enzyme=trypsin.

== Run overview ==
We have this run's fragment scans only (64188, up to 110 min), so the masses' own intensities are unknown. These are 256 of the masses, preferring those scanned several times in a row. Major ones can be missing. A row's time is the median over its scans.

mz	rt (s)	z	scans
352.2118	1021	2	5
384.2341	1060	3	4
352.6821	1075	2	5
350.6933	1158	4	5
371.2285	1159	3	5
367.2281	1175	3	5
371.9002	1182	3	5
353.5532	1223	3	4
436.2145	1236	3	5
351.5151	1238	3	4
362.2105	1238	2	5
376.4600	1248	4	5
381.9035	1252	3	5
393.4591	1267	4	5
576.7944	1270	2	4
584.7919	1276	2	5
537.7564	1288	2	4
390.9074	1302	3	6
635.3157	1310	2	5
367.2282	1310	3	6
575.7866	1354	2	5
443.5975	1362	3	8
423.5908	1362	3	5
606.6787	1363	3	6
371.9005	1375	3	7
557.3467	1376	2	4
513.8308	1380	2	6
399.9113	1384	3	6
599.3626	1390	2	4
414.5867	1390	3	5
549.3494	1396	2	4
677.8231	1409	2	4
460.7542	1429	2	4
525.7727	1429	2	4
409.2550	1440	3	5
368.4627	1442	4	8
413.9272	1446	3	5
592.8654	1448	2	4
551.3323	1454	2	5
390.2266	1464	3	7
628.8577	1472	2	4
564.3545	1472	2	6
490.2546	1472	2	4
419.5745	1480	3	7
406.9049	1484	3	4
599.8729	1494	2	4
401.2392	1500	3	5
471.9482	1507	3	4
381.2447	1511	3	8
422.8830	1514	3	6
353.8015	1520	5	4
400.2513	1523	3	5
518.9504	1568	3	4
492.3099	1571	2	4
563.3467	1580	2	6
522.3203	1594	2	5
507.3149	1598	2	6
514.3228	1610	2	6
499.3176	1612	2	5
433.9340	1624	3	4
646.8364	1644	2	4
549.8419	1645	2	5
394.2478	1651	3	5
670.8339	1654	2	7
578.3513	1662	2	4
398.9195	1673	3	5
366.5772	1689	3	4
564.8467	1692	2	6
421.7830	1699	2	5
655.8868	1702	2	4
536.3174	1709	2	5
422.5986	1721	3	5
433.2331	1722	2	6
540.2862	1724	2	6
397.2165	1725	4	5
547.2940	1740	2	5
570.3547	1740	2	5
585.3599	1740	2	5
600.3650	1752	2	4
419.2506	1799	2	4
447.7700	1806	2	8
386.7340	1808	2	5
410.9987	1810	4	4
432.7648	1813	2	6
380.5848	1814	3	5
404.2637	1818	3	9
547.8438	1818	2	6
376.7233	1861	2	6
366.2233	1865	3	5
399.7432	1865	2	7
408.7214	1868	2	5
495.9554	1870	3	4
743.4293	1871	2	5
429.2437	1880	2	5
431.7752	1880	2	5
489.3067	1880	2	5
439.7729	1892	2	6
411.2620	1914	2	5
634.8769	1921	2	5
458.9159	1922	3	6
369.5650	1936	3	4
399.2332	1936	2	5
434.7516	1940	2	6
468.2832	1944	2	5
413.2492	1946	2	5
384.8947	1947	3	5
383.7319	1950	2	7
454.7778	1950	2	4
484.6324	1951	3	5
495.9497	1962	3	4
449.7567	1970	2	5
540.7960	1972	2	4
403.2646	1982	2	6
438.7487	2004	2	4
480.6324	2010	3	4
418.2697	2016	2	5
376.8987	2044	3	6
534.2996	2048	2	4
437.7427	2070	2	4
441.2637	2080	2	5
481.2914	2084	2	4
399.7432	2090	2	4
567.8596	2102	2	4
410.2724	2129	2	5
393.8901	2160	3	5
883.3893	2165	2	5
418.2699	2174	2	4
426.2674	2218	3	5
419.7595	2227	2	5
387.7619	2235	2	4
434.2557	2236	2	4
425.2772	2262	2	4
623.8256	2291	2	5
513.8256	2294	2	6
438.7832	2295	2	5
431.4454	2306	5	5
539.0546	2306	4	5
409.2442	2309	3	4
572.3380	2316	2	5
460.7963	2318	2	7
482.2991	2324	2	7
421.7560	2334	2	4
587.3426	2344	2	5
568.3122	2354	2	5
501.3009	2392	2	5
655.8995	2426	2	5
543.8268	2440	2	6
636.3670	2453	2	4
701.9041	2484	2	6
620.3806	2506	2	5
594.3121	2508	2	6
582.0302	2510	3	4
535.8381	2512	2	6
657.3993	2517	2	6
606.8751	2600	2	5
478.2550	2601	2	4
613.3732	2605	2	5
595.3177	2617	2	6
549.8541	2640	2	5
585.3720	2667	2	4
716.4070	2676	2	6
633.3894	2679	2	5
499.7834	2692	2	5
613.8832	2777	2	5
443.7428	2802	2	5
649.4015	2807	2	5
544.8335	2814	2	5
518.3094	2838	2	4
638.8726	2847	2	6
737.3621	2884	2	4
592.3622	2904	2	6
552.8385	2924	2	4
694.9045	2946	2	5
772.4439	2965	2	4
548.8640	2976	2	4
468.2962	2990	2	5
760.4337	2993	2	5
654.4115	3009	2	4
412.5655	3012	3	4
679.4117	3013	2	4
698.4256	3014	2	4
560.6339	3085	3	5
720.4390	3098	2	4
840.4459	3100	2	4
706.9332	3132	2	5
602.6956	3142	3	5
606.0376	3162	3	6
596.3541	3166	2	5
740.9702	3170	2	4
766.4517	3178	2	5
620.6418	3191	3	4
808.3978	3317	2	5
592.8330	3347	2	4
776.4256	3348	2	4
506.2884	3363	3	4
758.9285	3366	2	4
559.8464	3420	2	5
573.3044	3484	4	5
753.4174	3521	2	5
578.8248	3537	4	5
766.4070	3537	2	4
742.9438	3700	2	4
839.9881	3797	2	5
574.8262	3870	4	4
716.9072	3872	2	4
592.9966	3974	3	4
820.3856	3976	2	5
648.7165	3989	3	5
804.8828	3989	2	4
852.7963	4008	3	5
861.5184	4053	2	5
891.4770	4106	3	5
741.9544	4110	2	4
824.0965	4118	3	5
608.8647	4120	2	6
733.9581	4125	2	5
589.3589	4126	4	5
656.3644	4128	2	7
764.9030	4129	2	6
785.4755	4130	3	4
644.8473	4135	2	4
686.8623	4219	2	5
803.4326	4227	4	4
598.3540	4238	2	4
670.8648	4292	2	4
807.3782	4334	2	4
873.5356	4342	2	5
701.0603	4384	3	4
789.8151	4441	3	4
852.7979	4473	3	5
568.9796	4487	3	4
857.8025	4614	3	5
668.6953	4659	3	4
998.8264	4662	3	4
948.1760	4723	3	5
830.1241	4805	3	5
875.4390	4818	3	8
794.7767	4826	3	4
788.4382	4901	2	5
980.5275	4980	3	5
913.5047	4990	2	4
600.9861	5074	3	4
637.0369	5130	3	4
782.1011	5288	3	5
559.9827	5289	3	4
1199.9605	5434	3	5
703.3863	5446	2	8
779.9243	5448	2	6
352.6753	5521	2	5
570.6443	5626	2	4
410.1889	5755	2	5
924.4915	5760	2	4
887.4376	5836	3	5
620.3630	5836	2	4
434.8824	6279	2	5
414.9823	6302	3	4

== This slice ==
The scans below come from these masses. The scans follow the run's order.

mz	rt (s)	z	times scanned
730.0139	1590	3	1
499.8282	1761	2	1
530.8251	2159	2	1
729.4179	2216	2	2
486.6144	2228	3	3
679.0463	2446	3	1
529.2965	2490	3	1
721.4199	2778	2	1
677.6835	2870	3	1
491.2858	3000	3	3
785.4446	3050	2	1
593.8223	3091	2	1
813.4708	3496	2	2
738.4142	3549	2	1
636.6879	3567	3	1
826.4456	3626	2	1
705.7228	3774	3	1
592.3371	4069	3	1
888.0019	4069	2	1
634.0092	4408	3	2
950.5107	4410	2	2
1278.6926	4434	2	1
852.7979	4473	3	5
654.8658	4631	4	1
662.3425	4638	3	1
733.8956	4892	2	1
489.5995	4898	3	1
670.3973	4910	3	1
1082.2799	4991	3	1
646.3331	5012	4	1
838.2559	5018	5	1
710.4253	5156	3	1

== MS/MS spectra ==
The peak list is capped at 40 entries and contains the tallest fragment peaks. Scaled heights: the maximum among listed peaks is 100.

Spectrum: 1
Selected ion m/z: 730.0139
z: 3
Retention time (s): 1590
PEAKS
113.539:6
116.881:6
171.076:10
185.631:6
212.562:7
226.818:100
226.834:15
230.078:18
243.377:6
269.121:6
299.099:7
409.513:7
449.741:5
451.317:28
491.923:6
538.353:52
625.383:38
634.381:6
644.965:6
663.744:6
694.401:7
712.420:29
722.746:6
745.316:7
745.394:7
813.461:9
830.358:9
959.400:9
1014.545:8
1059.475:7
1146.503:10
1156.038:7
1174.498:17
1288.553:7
Assignments: {"451.317": "y1 +K(tmtpro)", "538.353": "y2 +S", "625.383": "y3 +S", "712.420": "y4 +S", "813.461": "y5 +T", "1014.545": "y8 +GGS", "230.078": "b2 +ND", "830.358": "b7", "959.400": "b8 +E", "1174.498": "b10 +SQ", "1288.553": "b12 +GG", "694.401": "y4-H2O", "299.099": "b3-H2O", "1146.503": "a10"}
Assignment: NDSIERDESQGGSTSSSK(tmtpro)
Estimated probability: 99%

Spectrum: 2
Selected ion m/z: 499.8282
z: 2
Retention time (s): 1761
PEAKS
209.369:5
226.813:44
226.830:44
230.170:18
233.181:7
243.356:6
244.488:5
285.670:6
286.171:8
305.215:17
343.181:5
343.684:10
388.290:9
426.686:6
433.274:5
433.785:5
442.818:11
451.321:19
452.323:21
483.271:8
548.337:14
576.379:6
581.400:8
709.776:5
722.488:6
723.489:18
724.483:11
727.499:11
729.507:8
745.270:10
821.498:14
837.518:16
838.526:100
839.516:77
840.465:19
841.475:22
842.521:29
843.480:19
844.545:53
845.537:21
Assignments: nothing assigned
Assignment: none found

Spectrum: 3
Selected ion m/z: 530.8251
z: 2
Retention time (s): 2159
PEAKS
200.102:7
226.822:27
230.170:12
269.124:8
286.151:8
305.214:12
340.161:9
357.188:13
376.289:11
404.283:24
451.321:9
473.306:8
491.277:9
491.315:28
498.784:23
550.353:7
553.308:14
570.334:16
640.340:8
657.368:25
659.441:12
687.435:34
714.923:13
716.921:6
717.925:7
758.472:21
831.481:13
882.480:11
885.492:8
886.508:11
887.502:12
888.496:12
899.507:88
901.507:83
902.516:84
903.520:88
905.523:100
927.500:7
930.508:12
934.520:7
Assignments: {"570.334": "y5", "657.368": "y6 +S", "404.283": "b1 +(tmtpro)-V", "491.315": "b2 +S", "687.435": "b4 +PV", "758.472": "b5 +A", "286.151": "y2-NH3", "357.188": "y3-NH3", "553.308": "y5-NH3", "640.340": "y6-NH3", "473.306": "b2-H2O", "376.289": "a1", "659.441": "a4", "305.214": "whole tag"}
Assignment: (tmtpro)-VSPVAQR
Estimated probability: 98%

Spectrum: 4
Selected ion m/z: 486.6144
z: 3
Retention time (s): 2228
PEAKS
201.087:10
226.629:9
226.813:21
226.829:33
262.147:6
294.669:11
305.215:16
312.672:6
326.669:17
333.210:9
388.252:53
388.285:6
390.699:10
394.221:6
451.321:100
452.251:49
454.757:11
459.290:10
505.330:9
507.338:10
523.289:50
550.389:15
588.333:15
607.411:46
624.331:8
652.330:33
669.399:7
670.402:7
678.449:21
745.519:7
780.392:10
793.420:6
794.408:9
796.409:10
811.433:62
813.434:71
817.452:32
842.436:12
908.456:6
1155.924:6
Assignments: {"451.321": "y1 +K(tmtpro)", "550.389": "y2 +V", "607.411": "y3 +G", "678.449": "y4 +A", "452.251": "b1 +(tmtpro)-M(ox)", "523.289": "b2 +A", "652.330": "b3 +E", "780.392": "b4 +Q", "908.456": "b6 +AG", "459.290": "b2-CH4SO", "588.333": "b3-CH4SO", "624.331": "a3", "201.087": "internal-AE", "305.215": "whole tag"}
Assignment: (tmtpro)-M(ox)AEQAGVK(tmtpro)
Estimated probability: 99%

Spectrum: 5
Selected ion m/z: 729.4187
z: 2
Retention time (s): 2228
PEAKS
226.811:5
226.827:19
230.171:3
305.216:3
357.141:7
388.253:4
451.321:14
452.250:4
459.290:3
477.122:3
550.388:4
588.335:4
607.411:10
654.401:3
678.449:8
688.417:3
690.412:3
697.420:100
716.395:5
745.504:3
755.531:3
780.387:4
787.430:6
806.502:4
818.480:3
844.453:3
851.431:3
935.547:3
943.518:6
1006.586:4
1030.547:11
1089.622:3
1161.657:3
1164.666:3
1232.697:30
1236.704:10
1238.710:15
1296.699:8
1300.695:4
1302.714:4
Same neutral mass as scan 4, in a different charge state and at about the same time. Shared peaks include scan 4's b1, b4, y1, y2, y3 and y4.
Assignments: {"451.321": "y1 +K(tmtpro)", "550.388": "y2 +V", "607.411": "y3 +G", "678.449": "y4 +A", "806.502": "y5 +Q", "935.547": "y6 +E", "1006.586": "y7 +A", "452.250": "b1 +(tmtpro)-M(ox)", "780.387": "b4 +AEQ", "851.431": "b5 +A", "459.290": "b2-CH4SO", "588.335": "b3-CH4SO", "716.395": "b4-CH4SO", "787.430": "b5-CH4SO", "844.453": "b6-CH4SO", "943.518": "b7-CH4SO", "697.420": "precursor-CH4SO++", "305.216": "whole tag"}
Assignment: (tmtpro)-M(ox)AEQAGVK(tmtpro)
Estimated probability: 99%

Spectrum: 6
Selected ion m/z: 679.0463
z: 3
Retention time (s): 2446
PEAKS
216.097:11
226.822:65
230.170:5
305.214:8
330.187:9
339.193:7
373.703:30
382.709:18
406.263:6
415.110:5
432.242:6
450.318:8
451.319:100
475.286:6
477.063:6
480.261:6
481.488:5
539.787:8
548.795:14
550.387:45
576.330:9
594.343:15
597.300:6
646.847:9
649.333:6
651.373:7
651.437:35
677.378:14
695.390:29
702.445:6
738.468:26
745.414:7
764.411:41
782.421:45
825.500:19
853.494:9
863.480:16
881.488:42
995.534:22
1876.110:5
Assignments: {"451.319": "y1 +K(tmtpro)", "550.387": "y2 +V", "651.437": "y3 +T", "738.468": "y4 +S", "825.500": "y5 +S", "406.263": "b1 +(tmtpro)-T", "594.343": "b3 +ST", "695.390": "b4 +T", "782.421": "b5 +S", "881.488": "b6 +V", "995.534": "b7 +N", "475.286": "b2-H2O", "576.330": "b3-H2O", "677.378": "b4-H2O", "764.411": "b5-H2O", "863.480": "b6-H2O", "853.494": "a6", "216.097": "internal-NT", "305.214": "whole tag"}
Assignment: (tmtpro)-TSTTSVNTNSSTVK(tmtpro)
Estimated probability: 99%

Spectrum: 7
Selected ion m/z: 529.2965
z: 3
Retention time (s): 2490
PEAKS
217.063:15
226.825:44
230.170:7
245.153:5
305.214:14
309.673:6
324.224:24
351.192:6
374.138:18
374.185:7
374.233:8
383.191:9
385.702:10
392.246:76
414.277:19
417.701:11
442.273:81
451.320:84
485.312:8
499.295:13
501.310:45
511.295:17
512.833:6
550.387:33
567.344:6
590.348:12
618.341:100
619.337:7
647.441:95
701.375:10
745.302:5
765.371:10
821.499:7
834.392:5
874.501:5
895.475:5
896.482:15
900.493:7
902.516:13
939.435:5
Assignments: {"451.320": "y1 +K(tmtpro)", "550.387": "y2 +V", "647.441": "y3 +P", "324.224": "y3++", "821.499": "y5 +SS", "392.246": "b1 +(tmtpro)-S", "618.341": "b3 +PE", "765.371": "b4 +M(ox)", "939.435": "b6 +SS", "701.375": "b4-CH4SO", "834.392": "b5-H2O", "590.348": "a3", "374.138": "internal-PEM(ox)", "305.214": "whole tag"}
Assignment: (tmtpro)-SPEM(ox)SSPVK(tmtpro)
Estimated probability: 99%

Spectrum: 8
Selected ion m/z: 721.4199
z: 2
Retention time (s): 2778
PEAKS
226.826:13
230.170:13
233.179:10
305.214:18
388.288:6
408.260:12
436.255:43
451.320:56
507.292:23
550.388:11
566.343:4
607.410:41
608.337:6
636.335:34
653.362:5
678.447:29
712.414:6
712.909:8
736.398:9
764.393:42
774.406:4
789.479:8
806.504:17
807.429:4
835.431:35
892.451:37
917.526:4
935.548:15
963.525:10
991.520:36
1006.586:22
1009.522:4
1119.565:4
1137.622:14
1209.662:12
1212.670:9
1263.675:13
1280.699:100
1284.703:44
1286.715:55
Relative to scan 4, this peptide measures about 16.00 Da lighter. Recurring here: that scan's y1, y2, y3 and y4. Moved by the same mass: scan 4's b1 to 436.255, b2 to 507.292, b3 to 636.335, b4 to 764.393, b6 to 892.451.
Assignments: {"451.320": "y1 +K(tmtpro)", "550.388": "y2 +V", "607.410": "y3 +G", "678.447": "y4 +A", "806.504": "y5 +Q", "935.548": "y6 +E", "1006.586": "y7 +A", "436.255": "b1 +(tmtpro)-M", "507.292": "b2 +A", "636.335": "b3 +E", "764.393": "b4 +Q", "835.431": "b5 +A", "892.451": "b6 +G", "991.520": "b7 +V", "789.479": "y5-NH3", "408.260": "a1", "608.337": "a3", "736.398": "a4", "963.525": "a7", "712.414": "precursor-H2O++", "712.909": "precursor-NH3++", "305.214": "whole tag"}
Assignment: (tmtpro)-MAEQAGVK(tmtpro)
Estimated probability: 99%

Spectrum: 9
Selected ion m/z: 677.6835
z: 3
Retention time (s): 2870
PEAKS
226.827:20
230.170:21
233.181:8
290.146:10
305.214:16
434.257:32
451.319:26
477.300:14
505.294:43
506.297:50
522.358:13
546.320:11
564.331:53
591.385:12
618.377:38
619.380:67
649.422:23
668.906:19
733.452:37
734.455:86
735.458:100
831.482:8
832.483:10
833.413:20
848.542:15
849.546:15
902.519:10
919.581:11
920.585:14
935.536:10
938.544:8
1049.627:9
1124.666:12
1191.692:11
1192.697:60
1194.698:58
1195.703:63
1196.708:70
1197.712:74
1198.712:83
Assignments: {"290.146": "y2 +DR", "833.413": "y7", "305.214": "whole tag"}
Assignment: (tmtpro)-VHTQYAGHPIAFDDR
Estimated probability: 60%

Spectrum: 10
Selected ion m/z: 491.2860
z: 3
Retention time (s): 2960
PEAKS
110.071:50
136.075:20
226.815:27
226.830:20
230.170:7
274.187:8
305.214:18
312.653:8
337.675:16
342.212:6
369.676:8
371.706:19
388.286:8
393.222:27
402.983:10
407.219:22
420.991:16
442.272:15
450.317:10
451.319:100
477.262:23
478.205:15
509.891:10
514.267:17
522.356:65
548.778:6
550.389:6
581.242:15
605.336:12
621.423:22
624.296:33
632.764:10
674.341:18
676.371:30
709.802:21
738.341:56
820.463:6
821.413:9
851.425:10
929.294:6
Assignments: {"451.319": "y1 +K(tmtpro)", "522.356": "y2 +A", "621.423": "y3 +V", "477.262": "b2 +(tmtpro)-DG", "624.296": "b3 +M(ox)", "738.341": "b4 +N", "851.425": "b5 +L", "674.341": "b4-CH4SO", "305.214": "whole tag"}
Assignment: (tmtpro)-DGM(ox)NLVAK(tmtpro)
Estimated probability: 99%

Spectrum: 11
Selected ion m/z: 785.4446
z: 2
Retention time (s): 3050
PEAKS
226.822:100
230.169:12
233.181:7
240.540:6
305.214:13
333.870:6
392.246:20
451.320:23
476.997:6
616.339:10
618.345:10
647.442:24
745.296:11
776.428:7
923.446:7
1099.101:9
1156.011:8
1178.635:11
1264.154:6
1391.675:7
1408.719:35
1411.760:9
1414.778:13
Compared with scan 7, the neutral mass is about 15.99 Da lighter. Recurring here: scan 7's b1, b3, y1 and y3. Moved by the same mass: scan 7's b6 to 923.446.
Assignments: {"451.320": "y1 +K(tmtpro)", "647.442": "y3 +PV", "1178.635": "y8", "392.246": "b1 +(tmtpro)-S", "618.345": "b3 +PE", "923.446": "b6 +MSS", "305.214": "whole tag"}
Assignment: (tmtpro)-SPEMSSPVK(tmtpro)
Estimated probability: 95%

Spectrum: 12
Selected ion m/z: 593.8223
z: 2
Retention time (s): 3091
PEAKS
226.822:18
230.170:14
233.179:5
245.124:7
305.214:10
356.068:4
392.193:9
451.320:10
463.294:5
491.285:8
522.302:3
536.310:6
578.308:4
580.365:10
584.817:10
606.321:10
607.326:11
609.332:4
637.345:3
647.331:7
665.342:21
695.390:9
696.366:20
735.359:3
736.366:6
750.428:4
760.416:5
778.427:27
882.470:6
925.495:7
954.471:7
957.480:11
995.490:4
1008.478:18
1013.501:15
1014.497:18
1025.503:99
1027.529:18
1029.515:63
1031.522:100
Assignments: {"522.302": "y4", "609.332": "y5 +S", "696.366": "y6 +S", "578.308": "b3 +(tmtpro)-GES", "665.342": "b4 +S", "778.427": "b5 +L", "925.495": "b6 +F", "245.124": "y2-NH3", "392.193": "y3-NH3", "647.331": "b4-H2O", "760.416": "b5-H2O", "637.345": "a4", "750.428": "a5", "584.817": "precursor-H2O++", "305.214": "whole tag"}
Assignment: (tmtpro)-GESSLFSR
Estimated probability: 99%

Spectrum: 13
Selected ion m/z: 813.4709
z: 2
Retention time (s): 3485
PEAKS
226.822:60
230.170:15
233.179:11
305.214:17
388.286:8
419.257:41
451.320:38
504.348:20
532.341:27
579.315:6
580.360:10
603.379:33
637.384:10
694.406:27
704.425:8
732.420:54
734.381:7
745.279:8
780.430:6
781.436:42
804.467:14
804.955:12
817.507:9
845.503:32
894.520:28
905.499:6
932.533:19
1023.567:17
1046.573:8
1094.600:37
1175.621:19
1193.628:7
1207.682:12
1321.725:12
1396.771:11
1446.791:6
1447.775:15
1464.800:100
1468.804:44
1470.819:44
Assignments: {"451.320": "y1 +K(tmtpro)", "580.360": "y2 +E", "637.384": "y3 +G", "694.406": "y4 +G", "781.436": "y5 +S", "894.520": "y6 +L", "1023.567": "y7 +E", "1094.600": "y8 +A", "1207.682": "y9 +I", "419.257": "b1 +(tmtpro)-N", "532.341": "b2 +I", "603.379": "b3 +A", "732.420": "b4 +E", "845.503": "b5 +L", "932.533": "b6 +S", "1046.573": "b8 +GG", "1175.621": "b9 +E", "504.348": "a2", "704.425": "a4", "817.507": "a5", "804.467": "precursor-H2O++", "804.955": "precursor-NH3++", "305.214": "whole tag"}
Assignment: (tmtpro)-NIAELSGGEK(tmtpro)
Estimated probability: 99%

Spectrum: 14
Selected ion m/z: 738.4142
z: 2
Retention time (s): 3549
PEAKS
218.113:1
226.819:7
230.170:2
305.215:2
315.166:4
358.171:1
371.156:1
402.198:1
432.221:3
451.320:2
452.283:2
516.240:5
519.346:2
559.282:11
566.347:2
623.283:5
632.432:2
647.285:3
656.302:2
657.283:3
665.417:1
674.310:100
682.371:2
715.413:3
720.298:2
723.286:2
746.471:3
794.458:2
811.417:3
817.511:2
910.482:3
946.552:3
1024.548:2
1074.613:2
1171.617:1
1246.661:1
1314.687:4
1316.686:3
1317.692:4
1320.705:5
Assignments: {"451.320": "y1 +K(tmtpro)", "566.347": "y2 +D", "811.417": "y4 +NM", "1024.548": "y6 +GR", "452.283": "b1 +(tmtpro)-F", "665.417": "b3 +GR", "910.482": "b5 +NM", "305.215": "whole tag"}
Assignment: (tmtpro)-FGRNMDK(tmtpro)
Estimated probability: 35%
Apparently also in the isolation window: (tmtpro)-LTLNAEQSPAQ (2+, m/z 738.40): y2 218.113, y3 315.166, y4 402.198, b2 519.346, b3 632.432, b4 746.471, b5 817.511, b6 946.552, b7 1074.613

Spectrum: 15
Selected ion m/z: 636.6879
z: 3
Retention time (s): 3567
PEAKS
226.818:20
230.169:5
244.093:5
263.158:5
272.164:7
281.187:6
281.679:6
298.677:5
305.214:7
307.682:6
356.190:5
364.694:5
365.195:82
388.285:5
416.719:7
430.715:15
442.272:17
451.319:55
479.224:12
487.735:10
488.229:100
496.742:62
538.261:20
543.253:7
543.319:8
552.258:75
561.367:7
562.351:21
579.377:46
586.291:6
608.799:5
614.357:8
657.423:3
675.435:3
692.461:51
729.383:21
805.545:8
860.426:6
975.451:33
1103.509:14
Assignments: {"451.319": "y1 +K(tmtpro)", "579.377": "y2 +Q", "692.461": "y3 +L", "805.545": "y4 +I", "442.272": "b1 +(tmtpro)-H", "543.319": "b2 +T", "272.164": "b2++", "614.357": "b3 +A", "307.682": "b3++", "729.383": "b4 +D", "365.195": "b4++", "860.426": "b5 +M", "430.715": "b5++", "975.451": "b6 +D", "488.229": "b6++", "1103.509": "b7 +Q", "552.258": "b7++", "608.799": "b8++ +I", "561.367": "y2-H2O", "562.351": "y2-NH3", "281.679": "y2-NH3++", "675.435": "y3-NH3", "263.158": "b2-H2O++", "298.677": "b3-H2O++", "356.190": "b4-H2O++", "479.224": "b6-H2O++", "543.253": "b7-H2O++", "244.093": "internal-DQ", "305.214": "whole tag"}
Assignment: (tmtpro)-HTADMDQILQK(tmtpro)
Estimated probability: 99%

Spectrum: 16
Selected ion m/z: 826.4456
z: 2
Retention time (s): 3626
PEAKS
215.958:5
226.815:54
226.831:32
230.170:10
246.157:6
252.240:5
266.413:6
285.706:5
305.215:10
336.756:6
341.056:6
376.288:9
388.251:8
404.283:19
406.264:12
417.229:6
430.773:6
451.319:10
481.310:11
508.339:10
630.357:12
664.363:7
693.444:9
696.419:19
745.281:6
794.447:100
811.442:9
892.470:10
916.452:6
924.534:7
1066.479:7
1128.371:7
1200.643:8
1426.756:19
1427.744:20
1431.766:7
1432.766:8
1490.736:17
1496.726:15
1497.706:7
Assignments: {"451.319": "y1 +K(tmtpro)", "508.339": "y2 +G", "696.419": "y4 +ST", "811.442": "y5 +D", "924.534": "y6 +L", "1200.643": "y8 +FE", "664.363": "b3-CH4SO", "892.470": "b5-CH4SO", "794.447": "precursor-CH4SO++", "305.215": "whole tag"}
Assignment: (tmtpro)-M(ox)FELDSTGK(tmtpro)
Estimated probability: 60%
Other contenders: (tmtpro)-M(ox)FEIDSTGK(tmtpro), 30%
These differ only by I and L, which have the same mass.

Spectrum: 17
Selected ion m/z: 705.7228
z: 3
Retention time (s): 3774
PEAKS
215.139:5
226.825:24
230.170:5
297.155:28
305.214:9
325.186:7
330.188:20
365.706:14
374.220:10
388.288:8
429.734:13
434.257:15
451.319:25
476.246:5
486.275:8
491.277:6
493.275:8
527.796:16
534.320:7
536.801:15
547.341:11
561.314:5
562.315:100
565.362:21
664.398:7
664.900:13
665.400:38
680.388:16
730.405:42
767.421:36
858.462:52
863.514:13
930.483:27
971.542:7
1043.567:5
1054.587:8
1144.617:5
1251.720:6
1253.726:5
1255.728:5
Assignments: {"451.319": "y1 +K(tmtpro)", "565.362": "y2 +N", "680.388": "y3 +D", "767.421": "y4 +S", "930.483": "y5 +Y", "1043.567": "y6 +L", "1144.617": "y7 +T", "434.257": "b1 +(tmtpro)-E", "491.277": "b2 +G", "562.315": "b3 +A", "730.405": "b5 +PA", "858.462": "b6 +Q", "971.542": "b7 +I", "1054.587": "b8-H2O", "534.320": "a3", "215.139": "internal-IT", "297.155": "internal-PAQ", "305.214": "whole tag"}
Assignment: (tmtpro)-EGAPAQITLYSDNK(tmtpro)
Estimated probability: 99%

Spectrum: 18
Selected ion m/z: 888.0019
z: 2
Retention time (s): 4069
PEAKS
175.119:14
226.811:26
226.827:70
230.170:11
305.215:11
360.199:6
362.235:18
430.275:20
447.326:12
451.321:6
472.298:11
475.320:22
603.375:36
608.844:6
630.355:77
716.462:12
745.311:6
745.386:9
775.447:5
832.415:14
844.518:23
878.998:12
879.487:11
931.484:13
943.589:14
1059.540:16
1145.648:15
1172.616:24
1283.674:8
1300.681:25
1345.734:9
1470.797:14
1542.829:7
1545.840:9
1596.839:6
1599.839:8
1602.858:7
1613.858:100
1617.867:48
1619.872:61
Assignments: {"175.119": "y1 +R", "430.275": "y4 +LAA", "630.355": "y6 +AE", "745.386": "y7 +D", "832.415": "y8 +S", "931.484": "y9 +V", "1059.540": "y10 +Q", "1172.616": "y11 +L", "1300.681": "y12 +Q", "362.235": "b1 +(tmtpro)-G", "475.320": "b2 +I", "603.375": "b3 +Q", "716.462": "b4 +L", "844.518": "b5 +Q", "943.589": "b6 +V", "1145.648": "b8 +SD", "1345.734": "b10 +AE", "447.326": "a2", "878.998": "precursor-H2O++", "879.487": "precursor-NH3++", "305.215": "whole tag"}
Assignment: (tmtpro)-GIQLQVSDAELAAR
Estimated probability: 99%

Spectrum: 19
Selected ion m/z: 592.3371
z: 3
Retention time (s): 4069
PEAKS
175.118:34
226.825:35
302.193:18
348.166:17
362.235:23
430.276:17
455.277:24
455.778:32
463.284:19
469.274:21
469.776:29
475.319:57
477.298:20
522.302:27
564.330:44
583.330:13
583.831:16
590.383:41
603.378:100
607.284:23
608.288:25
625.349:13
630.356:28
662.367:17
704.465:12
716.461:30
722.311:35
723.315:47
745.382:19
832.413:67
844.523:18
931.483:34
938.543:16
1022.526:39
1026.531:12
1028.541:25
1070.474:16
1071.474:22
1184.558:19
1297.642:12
Same neutral mass as scan 18, in a different charge state and at about the same time. Recurring here: that scan's b4, b5, y1, y4, y6, y7, y8 and y9.
Assignments: {"175.118": "y1 +R", "430.276": "y4 +LAA", "630.356": "y6 +AE", "745.382": "y7 +D", "832.413": "y8 +S", "931.483": "y9 +V", "362.235": "b1 +(tmtpro)-G", "475.319": "b2 +I", "603.378": "b3 +Q", "716.461": "b4 +L", "844.523": "b5 +Q", "469.274": "internal-QLQV"}
Assignment: (tmtpro)-GIQLQVSDAELAAR
Estimated probability: 99%

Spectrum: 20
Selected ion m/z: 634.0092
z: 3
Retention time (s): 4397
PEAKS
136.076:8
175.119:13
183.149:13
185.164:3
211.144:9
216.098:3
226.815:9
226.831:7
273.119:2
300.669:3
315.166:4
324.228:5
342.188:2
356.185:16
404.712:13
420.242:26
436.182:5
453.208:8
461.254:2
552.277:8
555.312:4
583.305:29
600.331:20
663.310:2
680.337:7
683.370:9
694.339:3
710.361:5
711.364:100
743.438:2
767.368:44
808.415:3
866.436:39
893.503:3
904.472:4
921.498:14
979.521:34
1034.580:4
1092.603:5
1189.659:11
Assignments: {"175.119": "y1 +R", "453.208": "y3 +YD", "552.277": "y4 +V", "680.337": "y5 +Q", "767.368": "y6 +S", "866.436": "y7 +V", "979.521": "y8 +L", "1092.603": "y9 +L", "1189.659": "y10 +P", "420.242": "b1 +(tmtpro)-D", "583.305": "b2 +Y", "711.364": "b3 +Q", "808.415": "b4 +P", "921.498": "b5 +L", "1034.580": "b6 +L", "273.119": "y2-NH3", "436.182": "y3-NH3", "663.310": "y5-NH3", "694.339": "b3-NH3", "904.472": "b5-NH3", "555.312": "a2", "683.370": "a3", "893.503": "a5", "183.149": "internal-PL-CO", "211.144": "internal-PL", "216.098": "internal-SQ", "315.166": "internal-VSQ", "324.228": "internal-PLL", "136.076": "imm Y"}
Assignment: (tmtpro)-DYQPLLVSQVYDR
Estimated probability: 99%

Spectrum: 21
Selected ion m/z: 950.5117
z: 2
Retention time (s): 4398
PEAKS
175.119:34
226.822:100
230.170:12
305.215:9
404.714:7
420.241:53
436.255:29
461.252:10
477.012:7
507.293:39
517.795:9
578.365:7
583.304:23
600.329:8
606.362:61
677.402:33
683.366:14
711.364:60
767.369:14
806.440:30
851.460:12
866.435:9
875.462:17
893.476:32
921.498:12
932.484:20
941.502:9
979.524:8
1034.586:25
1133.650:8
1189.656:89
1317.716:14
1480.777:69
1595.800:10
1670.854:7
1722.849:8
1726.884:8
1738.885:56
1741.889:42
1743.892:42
Same neutral mass as scan 20, in a different charge state and at about the same time. Recurring here: scan 20's b3, b5, b6, y1, y6, y7, y8 and y10.
Assignments: {"175.119": "y1 +R", "767.369": "y6", "866.435": "y7 +V", "979.524": "y8 +L", "1189.656": "y10 +PL", "1317.716": "y11 +Q", "1480.777": "y12 +Y", "420.241": "b1 +(tmtpro)-D", "583.304": "b2 +Y", "711.364": "b3 +Q", "921.498": "b5 +PL", "1034.586": "b6 +L", "1133.650": "b7 +V", "683.366": "a3", "941.502": "precursor-H2O++", "305.215": "whole tag"}
Assignment: (tmtpro)-DYQPLLVSQVYDR
Estimated probability: 99%

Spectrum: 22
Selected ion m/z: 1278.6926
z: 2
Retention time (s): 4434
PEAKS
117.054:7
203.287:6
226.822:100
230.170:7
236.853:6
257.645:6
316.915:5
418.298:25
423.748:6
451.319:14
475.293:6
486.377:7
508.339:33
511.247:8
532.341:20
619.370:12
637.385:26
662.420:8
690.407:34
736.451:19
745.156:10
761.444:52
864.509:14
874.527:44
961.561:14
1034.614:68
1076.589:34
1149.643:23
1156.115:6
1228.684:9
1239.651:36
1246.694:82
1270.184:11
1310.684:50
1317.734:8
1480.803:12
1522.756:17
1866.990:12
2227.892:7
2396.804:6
Assignments: {"451.319": "y1 +K(tmtpro)", "508.339": "y2 +G", "637.385": "y3 +E", "736.451": "y4 +V", "864.509": "y5 +Q", "1034.614": "y7 +GL", "1149.643": "y8 +N(deam)", "1246.694": "y9 +P", "1317.734": "y10 +A", "1480.803": "y11 +Y", "1866.990": "y15", "418.298": "b1 +(tmtpro)-L", "532.341": "b2 +N", "619.370": "b3 +S", "690.407": "b4 +A", "761.444": "b5 +A", "874.527": "b6 +I", "961.561": "b7 +S", "1076.589": "b8 +D", "1239.651": "b9 +Y", "1310.684": "b10 +A", "1522.756": "b12 +PN(deam)", "1228.684": "y9-H2O", "1270.184": "precursor-NH3++", "511.247": "internal-PN(deam)GLQ"}
Assignment: (tmtpro)-LNSAAISDYAPN(deam)GLQVEGK(tmtpro)
Estimated probability: 99%

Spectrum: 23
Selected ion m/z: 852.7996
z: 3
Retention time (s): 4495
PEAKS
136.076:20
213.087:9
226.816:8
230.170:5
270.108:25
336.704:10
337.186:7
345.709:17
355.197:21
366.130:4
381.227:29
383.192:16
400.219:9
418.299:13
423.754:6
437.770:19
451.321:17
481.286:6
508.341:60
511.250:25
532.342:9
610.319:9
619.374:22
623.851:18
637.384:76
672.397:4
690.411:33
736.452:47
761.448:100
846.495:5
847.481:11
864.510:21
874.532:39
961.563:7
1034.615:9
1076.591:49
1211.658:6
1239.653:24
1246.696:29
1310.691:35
Same neutral mass as scan 22, at another charge. Shared peaks include that scan's b10, y1, y2, y3, y4, y5, y7 and y9.
Assignments: {"451.321": "y1 +K(tmtpro)", "508.341": "y2 +G", "637.384": "y3 +E", "736.452": "y4 +V", "864.510": "y5 +Q", "1034.615": "y7 +GL", "1246.696": "y9 +PN(deam)", "623.851": "y9++", "418.299": "b1 +(tmtpro)-L", "532.342": "b2 +N", "619.374": "b3 +S", "690.411": "b4 +A", "761.448": "b5 +A", "874.532": "b6 +I", "961.563": "b7 +S", "1076.591": "b8 +D", "1239.653": "b9 +Y", "1310.691": "b10 +A", "846.495": "y5-H2O", "847.481": "y5-NH3", "423.754": "y5-H2O++", "672.397": "b4-H2O", "1211.658": "a9", "213.087": "internal-PN(deam)", "270.108": "internal-PN(deam)G", "366.130": "internal-SDY", "383.192": "internal-PN(deam)GL", "511.250": "internal-PN(deam)GLQ", "610.319": "internal-PN(deam)GLQV", "136.076": "imm Y"}
Assignment: (tmtpro)-LNSAAISDYAPN(deam)GLQVEGK(tmtpro)
Estimated probability: 95%

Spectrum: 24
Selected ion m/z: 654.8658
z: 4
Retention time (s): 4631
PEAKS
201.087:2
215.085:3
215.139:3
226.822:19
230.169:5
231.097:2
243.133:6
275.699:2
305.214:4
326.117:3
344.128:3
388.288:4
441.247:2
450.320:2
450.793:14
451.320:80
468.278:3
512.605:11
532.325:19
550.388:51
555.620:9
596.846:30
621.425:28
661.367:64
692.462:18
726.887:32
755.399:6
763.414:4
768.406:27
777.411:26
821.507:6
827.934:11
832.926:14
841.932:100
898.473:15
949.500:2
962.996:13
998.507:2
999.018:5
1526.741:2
Assignments: {"451.320": "y1 +K(tmtpro)", "550.388": "y2 +V", "275.699": "y2++", "621.425": "y3 +A", "692.462": "y4 +A", "821.507": "y5 +E", "468.278": "b1 +(tmtpro)-Y", "450.793": "b2++ +K(tmtpro)", "532.325": "b3++ +Y", "596.846": "b4++ +E", "661.367": "b5++ +E", "726.887": "b6++ +M", "777.411": "b7++ +T", "841.932": "b8++ +E", "898.473": "b9++ +L", "962.996": "b10++ +E", "998.507": "b11++ +A", "768.406": "b7-H2O++", "832.926": "b8-H2O++", "201.087": "internal-EA", "215.139": "internal-EL-CO", "231.097": "internal-TE", "243.133": "internal-EL", "305.214": "whole tag"}
Assignment: (tmtpro)-YK(tmtpro)YEEMTELEAAVK(tmtpro)
Estimated probability: 99%

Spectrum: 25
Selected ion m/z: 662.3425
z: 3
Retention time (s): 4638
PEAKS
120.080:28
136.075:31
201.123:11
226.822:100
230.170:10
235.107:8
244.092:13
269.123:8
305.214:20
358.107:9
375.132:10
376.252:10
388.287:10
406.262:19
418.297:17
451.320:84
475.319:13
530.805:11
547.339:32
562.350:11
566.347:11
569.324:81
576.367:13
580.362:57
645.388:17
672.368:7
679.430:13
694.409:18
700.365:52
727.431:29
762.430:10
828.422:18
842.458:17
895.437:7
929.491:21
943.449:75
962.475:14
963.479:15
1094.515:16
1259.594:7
Assignments: {"451.320": "y1 +K(tmtpro)", "580.362": "y2 +E", "727.431": "y3 +F", "842.458": "y4 +D", "929.491": "y5 +S", "406.262": "b1 +(tmtpro)-T", "569.324": "b2 +Y", "700.365": "b3 +M", "828.422": "b4 +Q", "943.449": "b5 +D", "562.350": "y2-H2O", "672.368": "a3", "201.123": "internal-LS", "244.092": "internal-QD", "375.132": "internal-MQD", "120.080": "imm F", "136.075": "imm Y", "305.214": "whole tag"}
Assignment: (tmtpro)-TYMQDLSDFEK(tmtpro)
Estimated probability: 99%

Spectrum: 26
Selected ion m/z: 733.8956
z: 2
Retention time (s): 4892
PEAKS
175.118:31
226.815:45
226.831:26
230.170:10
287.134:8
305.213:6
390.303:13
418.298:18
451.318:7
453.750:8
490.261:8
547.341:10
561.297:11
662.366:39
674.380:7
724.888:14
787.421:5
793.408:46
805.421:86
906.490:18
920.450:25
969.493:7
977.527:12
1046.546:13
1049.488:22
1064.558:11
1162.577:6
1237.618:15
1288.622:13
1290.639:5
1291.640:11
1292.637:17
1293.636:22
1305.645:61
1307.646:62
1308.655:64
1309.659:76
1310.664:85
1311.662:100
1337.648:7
Assignments: {"175.118": "y1 +R", "490.261": "y4 +SVE", "561.297": "y5 +A", "674.380": "y6 +I", "805.421": "y7 +M", "920.450": "y8 +D", "1049.488": "y9 +E", "418.298": "b1 +(tmtpro)-L", "547.341": "b2 +E", "662.366": "b3 +D", "793.408": "b4 +M", "906.490": "b5 +I", "977.527": "b6 +A", "1064.558": "b7 +S", "287.134": "y2-NH3", "1046.546": "b7-H2O", "390.303": "a1", "724.888": "precursor-H2O++", "305.213": "whole tag"}
Assignment: (tmtpro)-LEDMIASVER
Estimated probability: 99%

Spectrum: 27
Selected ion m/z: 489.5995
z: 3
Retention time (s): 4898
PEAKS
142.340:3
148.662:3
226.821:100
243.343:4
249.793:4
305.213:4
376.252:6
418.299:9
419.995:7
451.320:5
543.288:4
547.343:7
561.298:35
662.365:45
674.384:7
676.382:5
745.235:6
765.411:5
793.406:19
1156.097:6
The same neutral mass as scan 26, in a different charge state and at about the same time. Recurring here: that scan's b1, b2, b3, b4, y5 and y6.
Assignments: {"561.298": "y5", "674.384": "y6 +I", "418.299": "b1 +(tmtpro)-L", "547.343": "b2 +E", "662.365": "b3 +D", "793.406": "b4 +M", "543.288": "y5-H2O", "765.411": "a4", "305.213": "whole tag"}
Assignment: (tmtpro)-LEDMIASVER
Estimated probability: 99%

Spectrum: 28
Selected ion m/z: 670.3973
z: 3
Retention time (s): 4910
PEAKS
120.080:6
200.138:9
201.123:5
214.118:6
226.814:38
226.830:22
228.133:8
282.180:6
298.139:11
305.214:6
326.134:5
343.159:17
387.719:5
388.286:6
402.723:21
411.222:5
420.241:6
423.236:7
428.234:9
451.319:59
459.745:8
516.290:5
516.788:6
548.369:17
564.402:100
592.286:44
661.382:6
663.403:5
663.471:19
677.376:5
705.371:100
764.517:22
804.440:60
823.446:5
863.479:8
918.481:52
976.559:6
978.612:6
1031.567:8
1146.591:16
Assignments: {"451.319": "y1 +K(tmtpro)", "564.402": "y2 +I", "663.471": "y3 +V", "764.517": "y4 +T", "978.612": "y6 +DV", "420.241": "b1 +(tmtpro)-D", "592.286": "b3 +GD", "705.371": "b4 +I", "804.440": "b5 +V", "918.481": "b6 +N", "1031.567": "b7 +I", "1146.591": "b8 +D", "677.376": "a4", "200.138": "internal-NI-CO", "201.123": "internal-VT", "214.118": "internal-VN", "228.133": "internal-NI", "343.159": "internal-NID", "305.214": "whole tag"}
Assignment: (tmtpro)-DGDIVNIDVTVIK(tmtpro)
Estimated probability: 99%

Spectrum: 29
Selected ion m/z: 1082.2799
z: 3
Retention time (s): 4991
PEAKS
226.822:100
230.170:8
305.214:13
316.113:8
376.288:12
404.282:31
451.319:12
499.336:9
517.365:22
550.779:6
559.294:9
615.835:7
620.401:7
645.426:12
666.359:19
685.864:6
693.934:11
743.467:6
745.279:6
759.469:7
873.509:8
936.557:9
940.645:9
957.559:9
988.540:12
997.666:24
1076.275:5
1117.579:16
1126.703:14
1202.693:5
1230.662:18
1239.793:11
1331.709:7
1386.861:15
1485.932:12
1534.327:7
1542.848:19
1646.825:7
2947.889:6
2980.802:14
Assignments: {"451.319": "y1 +K(tmtpro)", "940.645": "y3 +GK(tmtpro)", "997.666": "y4 +G", "499.336": "y4++", "1126.703": "y5 +E", "1239.793": "y6 +L", "620.401": "y6++", "1386.861": "y7 +F", "693.934": "y7++", "1485.932": "y8 +V", "743.467": "y8++", "957.559": "y12++", "404.282": "b1 +(tmtpro)-V", "517.365": "b2 +I", "645.426": "b3 +Q", "759.469": "b4 +N", "873.509": "b5 +N", "988.540": "b6 +D", "1117.579": "b7 +E", "1230.662": "b8 +L", "1331.709": "b9 +T", "1646.825": "b12 +GEE", "376.288": "a1", "1076.275": "precursor-H2O+++", "316.113": "internal-GEE", "305.214": "whole tag"}
Assignment: (tmtpro)-VIQNNDELTGEEIVFLEGGK(tmtpro)K(tmtpro)
Estimated probability: 99%

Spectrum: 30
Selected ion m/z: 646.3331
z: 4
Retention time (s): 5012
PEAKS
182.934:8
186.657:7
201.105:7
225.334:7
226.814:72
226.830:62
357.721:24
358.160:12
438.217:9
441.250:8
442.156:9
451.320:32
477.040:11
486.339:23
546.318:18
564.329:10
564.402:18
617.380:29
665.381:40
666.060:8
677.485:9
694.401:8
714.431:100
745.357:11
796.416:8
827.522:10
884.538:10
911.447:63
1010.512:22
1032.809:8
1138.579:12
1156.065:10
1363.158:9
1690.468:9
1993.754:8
Assignments: {"486.339": "y4", "617.380": "y5 +M", "714.431": "y6 +P", "357.721": "y6++", "827.522": "y7 +L", "884.538": "y8 +G", "564.329": "b3 +(tmtpro)-AST", "665.381": "b4 +T", "796.416": "b5 +M", "911.447": "b6 +D", "1010.512": "b7 +V", "1138.579": "b8 +Q", "546.318": "b3-H2O", "441.250": "internal-PMLV"}
Assignment: (tmtpro)-ASTTMDVQSAADDTGLPMLVVR
Estimated probability: 99%

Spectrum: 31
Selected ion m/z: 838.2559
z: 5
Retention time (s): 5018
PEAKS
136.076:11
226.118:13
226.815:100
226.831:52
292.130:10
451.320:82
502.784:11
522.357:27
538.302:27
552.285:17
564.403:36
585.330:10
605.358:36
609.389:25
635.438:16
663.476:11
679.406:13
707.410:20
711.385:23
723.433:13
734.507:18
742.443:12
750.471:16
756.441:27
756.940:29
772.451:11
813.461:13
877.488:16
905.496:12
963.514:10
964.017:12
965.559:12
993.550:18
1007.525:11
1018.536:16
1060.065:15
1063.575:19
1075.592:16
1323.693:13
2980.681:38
Assignments: {"451.320": "y1 +K(tmtpro)", "522.357": "y2 +A", "609.389": "y3 +S", "723.433": "y4 +N", "965.559": "y6 +EL", "679.406": "b3 +(tmtpro)-NFI", "756.441": "b8++", "813.461": "b9++ +N", "877.488": "b10++ +Q", "963.514": "b12++ +GD", "1063.575": "b14++ +SL", "605.358": "internal-GDK(tmtpro)", "136.076": "imm Y", "756.940": "b8++ isotope", "964.017": "b12++ isotope"}
Assignment: (tmtpro)-NFIEGDK(tmtpro)VNQGDSLYQIDPAPLQAELNSAK(tmtpro)
Estimated probability: 90%
Apparently also in the isolation window: (tmtpro)-TSPSIDVAFQAVDQDALK(tmtpro) (3+, m/z 838.46): y2 564.403, y3 635.438, y4 750.471, b6 905.496, y6 993.550, b8 1075.592

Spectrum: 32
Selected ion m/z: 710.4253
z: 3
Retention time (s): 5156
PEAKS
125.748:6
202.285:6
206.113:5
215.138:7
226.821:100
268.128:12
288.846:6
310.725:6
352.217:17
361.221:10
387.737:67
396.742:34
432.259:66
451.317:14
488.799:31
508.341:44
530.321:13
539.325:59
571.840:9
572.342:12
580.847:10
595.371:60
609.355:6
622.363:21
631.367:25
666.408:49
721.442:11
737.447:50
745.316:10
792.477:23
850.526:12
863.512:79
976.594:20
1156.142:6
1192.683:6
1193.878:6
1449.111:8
Assignments: {"451.317": "y1 +K(tmtpro)", "508.341": "y2 +G", "595.371": "y3 +S", "666.408": "y4 +A", "737.447": "y5 +A", "850.526": "y6 +L", "721.442": "b4", "792.477": "b5 +A", "863.512": "b6 +A", "976.594": "b7 +I"}
Assignment: (tmtpro)-TTLTAAITTTLAASGK(tmtpro)
Estimated probability: 99%

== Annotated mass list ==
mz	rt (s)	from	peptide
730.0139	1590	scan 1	NDSIERDESQGGSTSSSK(tmtpro)
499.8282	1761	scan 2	not assigned
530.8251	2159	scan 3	(tmtpro)-VSPVAQR
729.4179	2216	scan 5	(tmtpro)-M(ox)AEQAGVK(tmtpro)
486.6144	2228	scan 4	(tmtpro)-M(ox)AEQAGVK(tmtpro)
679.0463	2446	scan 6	(tmtpro)-TSTTSVNTNSSTVK(tmtpro)
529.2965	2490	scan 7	(tmtpro)-SPEM(ox)SSPVK(tmtpro)
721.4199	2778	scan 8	(tmtpro)-MAEQAGVK(tmtpro)
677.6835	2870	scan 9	(tmtpro)-VHTQYAGHPIAFDDR (uncertain)
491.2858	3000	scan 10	(tmtpro)-DGM(ox)NLVAK(tmtpro)
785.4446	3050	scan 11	(tmtpro)-SPEMSSPVK(tmtpro)
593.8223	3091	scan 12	(tmtpro)-GESSLFSR
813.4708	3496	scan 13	(tmtpro)-NIAELSGGEK(tmtpro)
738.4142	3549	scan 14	(tmtpro)-FGRNMDK(tmtpro) (only a guess)
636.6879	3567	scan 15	(tmtpro)-HTADMDQILQK(tmtpro)
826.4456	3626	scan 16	(tmtpro)-M(ox)FELDSTGK(tmtpro) (I or L uncertain)
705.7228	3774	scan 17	(tmtpro)-EGAPAQITLYSDNK(tmtpro)
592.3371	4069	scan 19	(tmtpro)-GIQLQVSDAELAAR
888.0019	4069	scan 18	(tmtpro)-GIQLQVSDAELAAR
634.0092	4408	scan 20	(tmtpro)-DYQPLLVSQVYDR
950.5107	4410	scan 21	(tmtpro)-DYQPLLVSQVYDR
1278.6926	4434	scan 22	(tmtpro)-LNSAAISDYAPN(deam)GLQVEGK(tmtpro)
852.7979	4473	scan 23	(tmtpro)-LNSAAISDYAPN(deam)GLQVEGK(tmtpro)
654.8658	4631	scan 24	(tmtpro)-YK(tmtpro)YEEMTELEAAVK(tmtpro)
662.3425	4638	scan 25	(tmtpro)-TYMQDLSDFEK(tmtpro)
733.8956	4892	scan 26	(tmtpro)-LEDMIASVER
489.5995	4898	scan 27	(tmtpro)-LEDMIASVER
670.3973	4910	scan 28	(tmtpro)-DGDIVNIDVTVIK(tmtpro)
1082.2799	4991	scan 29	(tmtpro)-VIQNNDELTGEEIVFLEGGK(tmtpro)K(tmtpro)
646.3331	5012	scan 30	(tmtpro)-ASTTMDVQSAADDTGLPMLVVR
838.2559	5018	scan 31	(tmtpro)-NFIEGDK(tmtpro)VNQGDSLYQIDPAPLQAELNSAK(tmtpro)
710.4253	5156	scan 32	(tmtpro)-TTLTAAITTTLAASGK(tmtpro)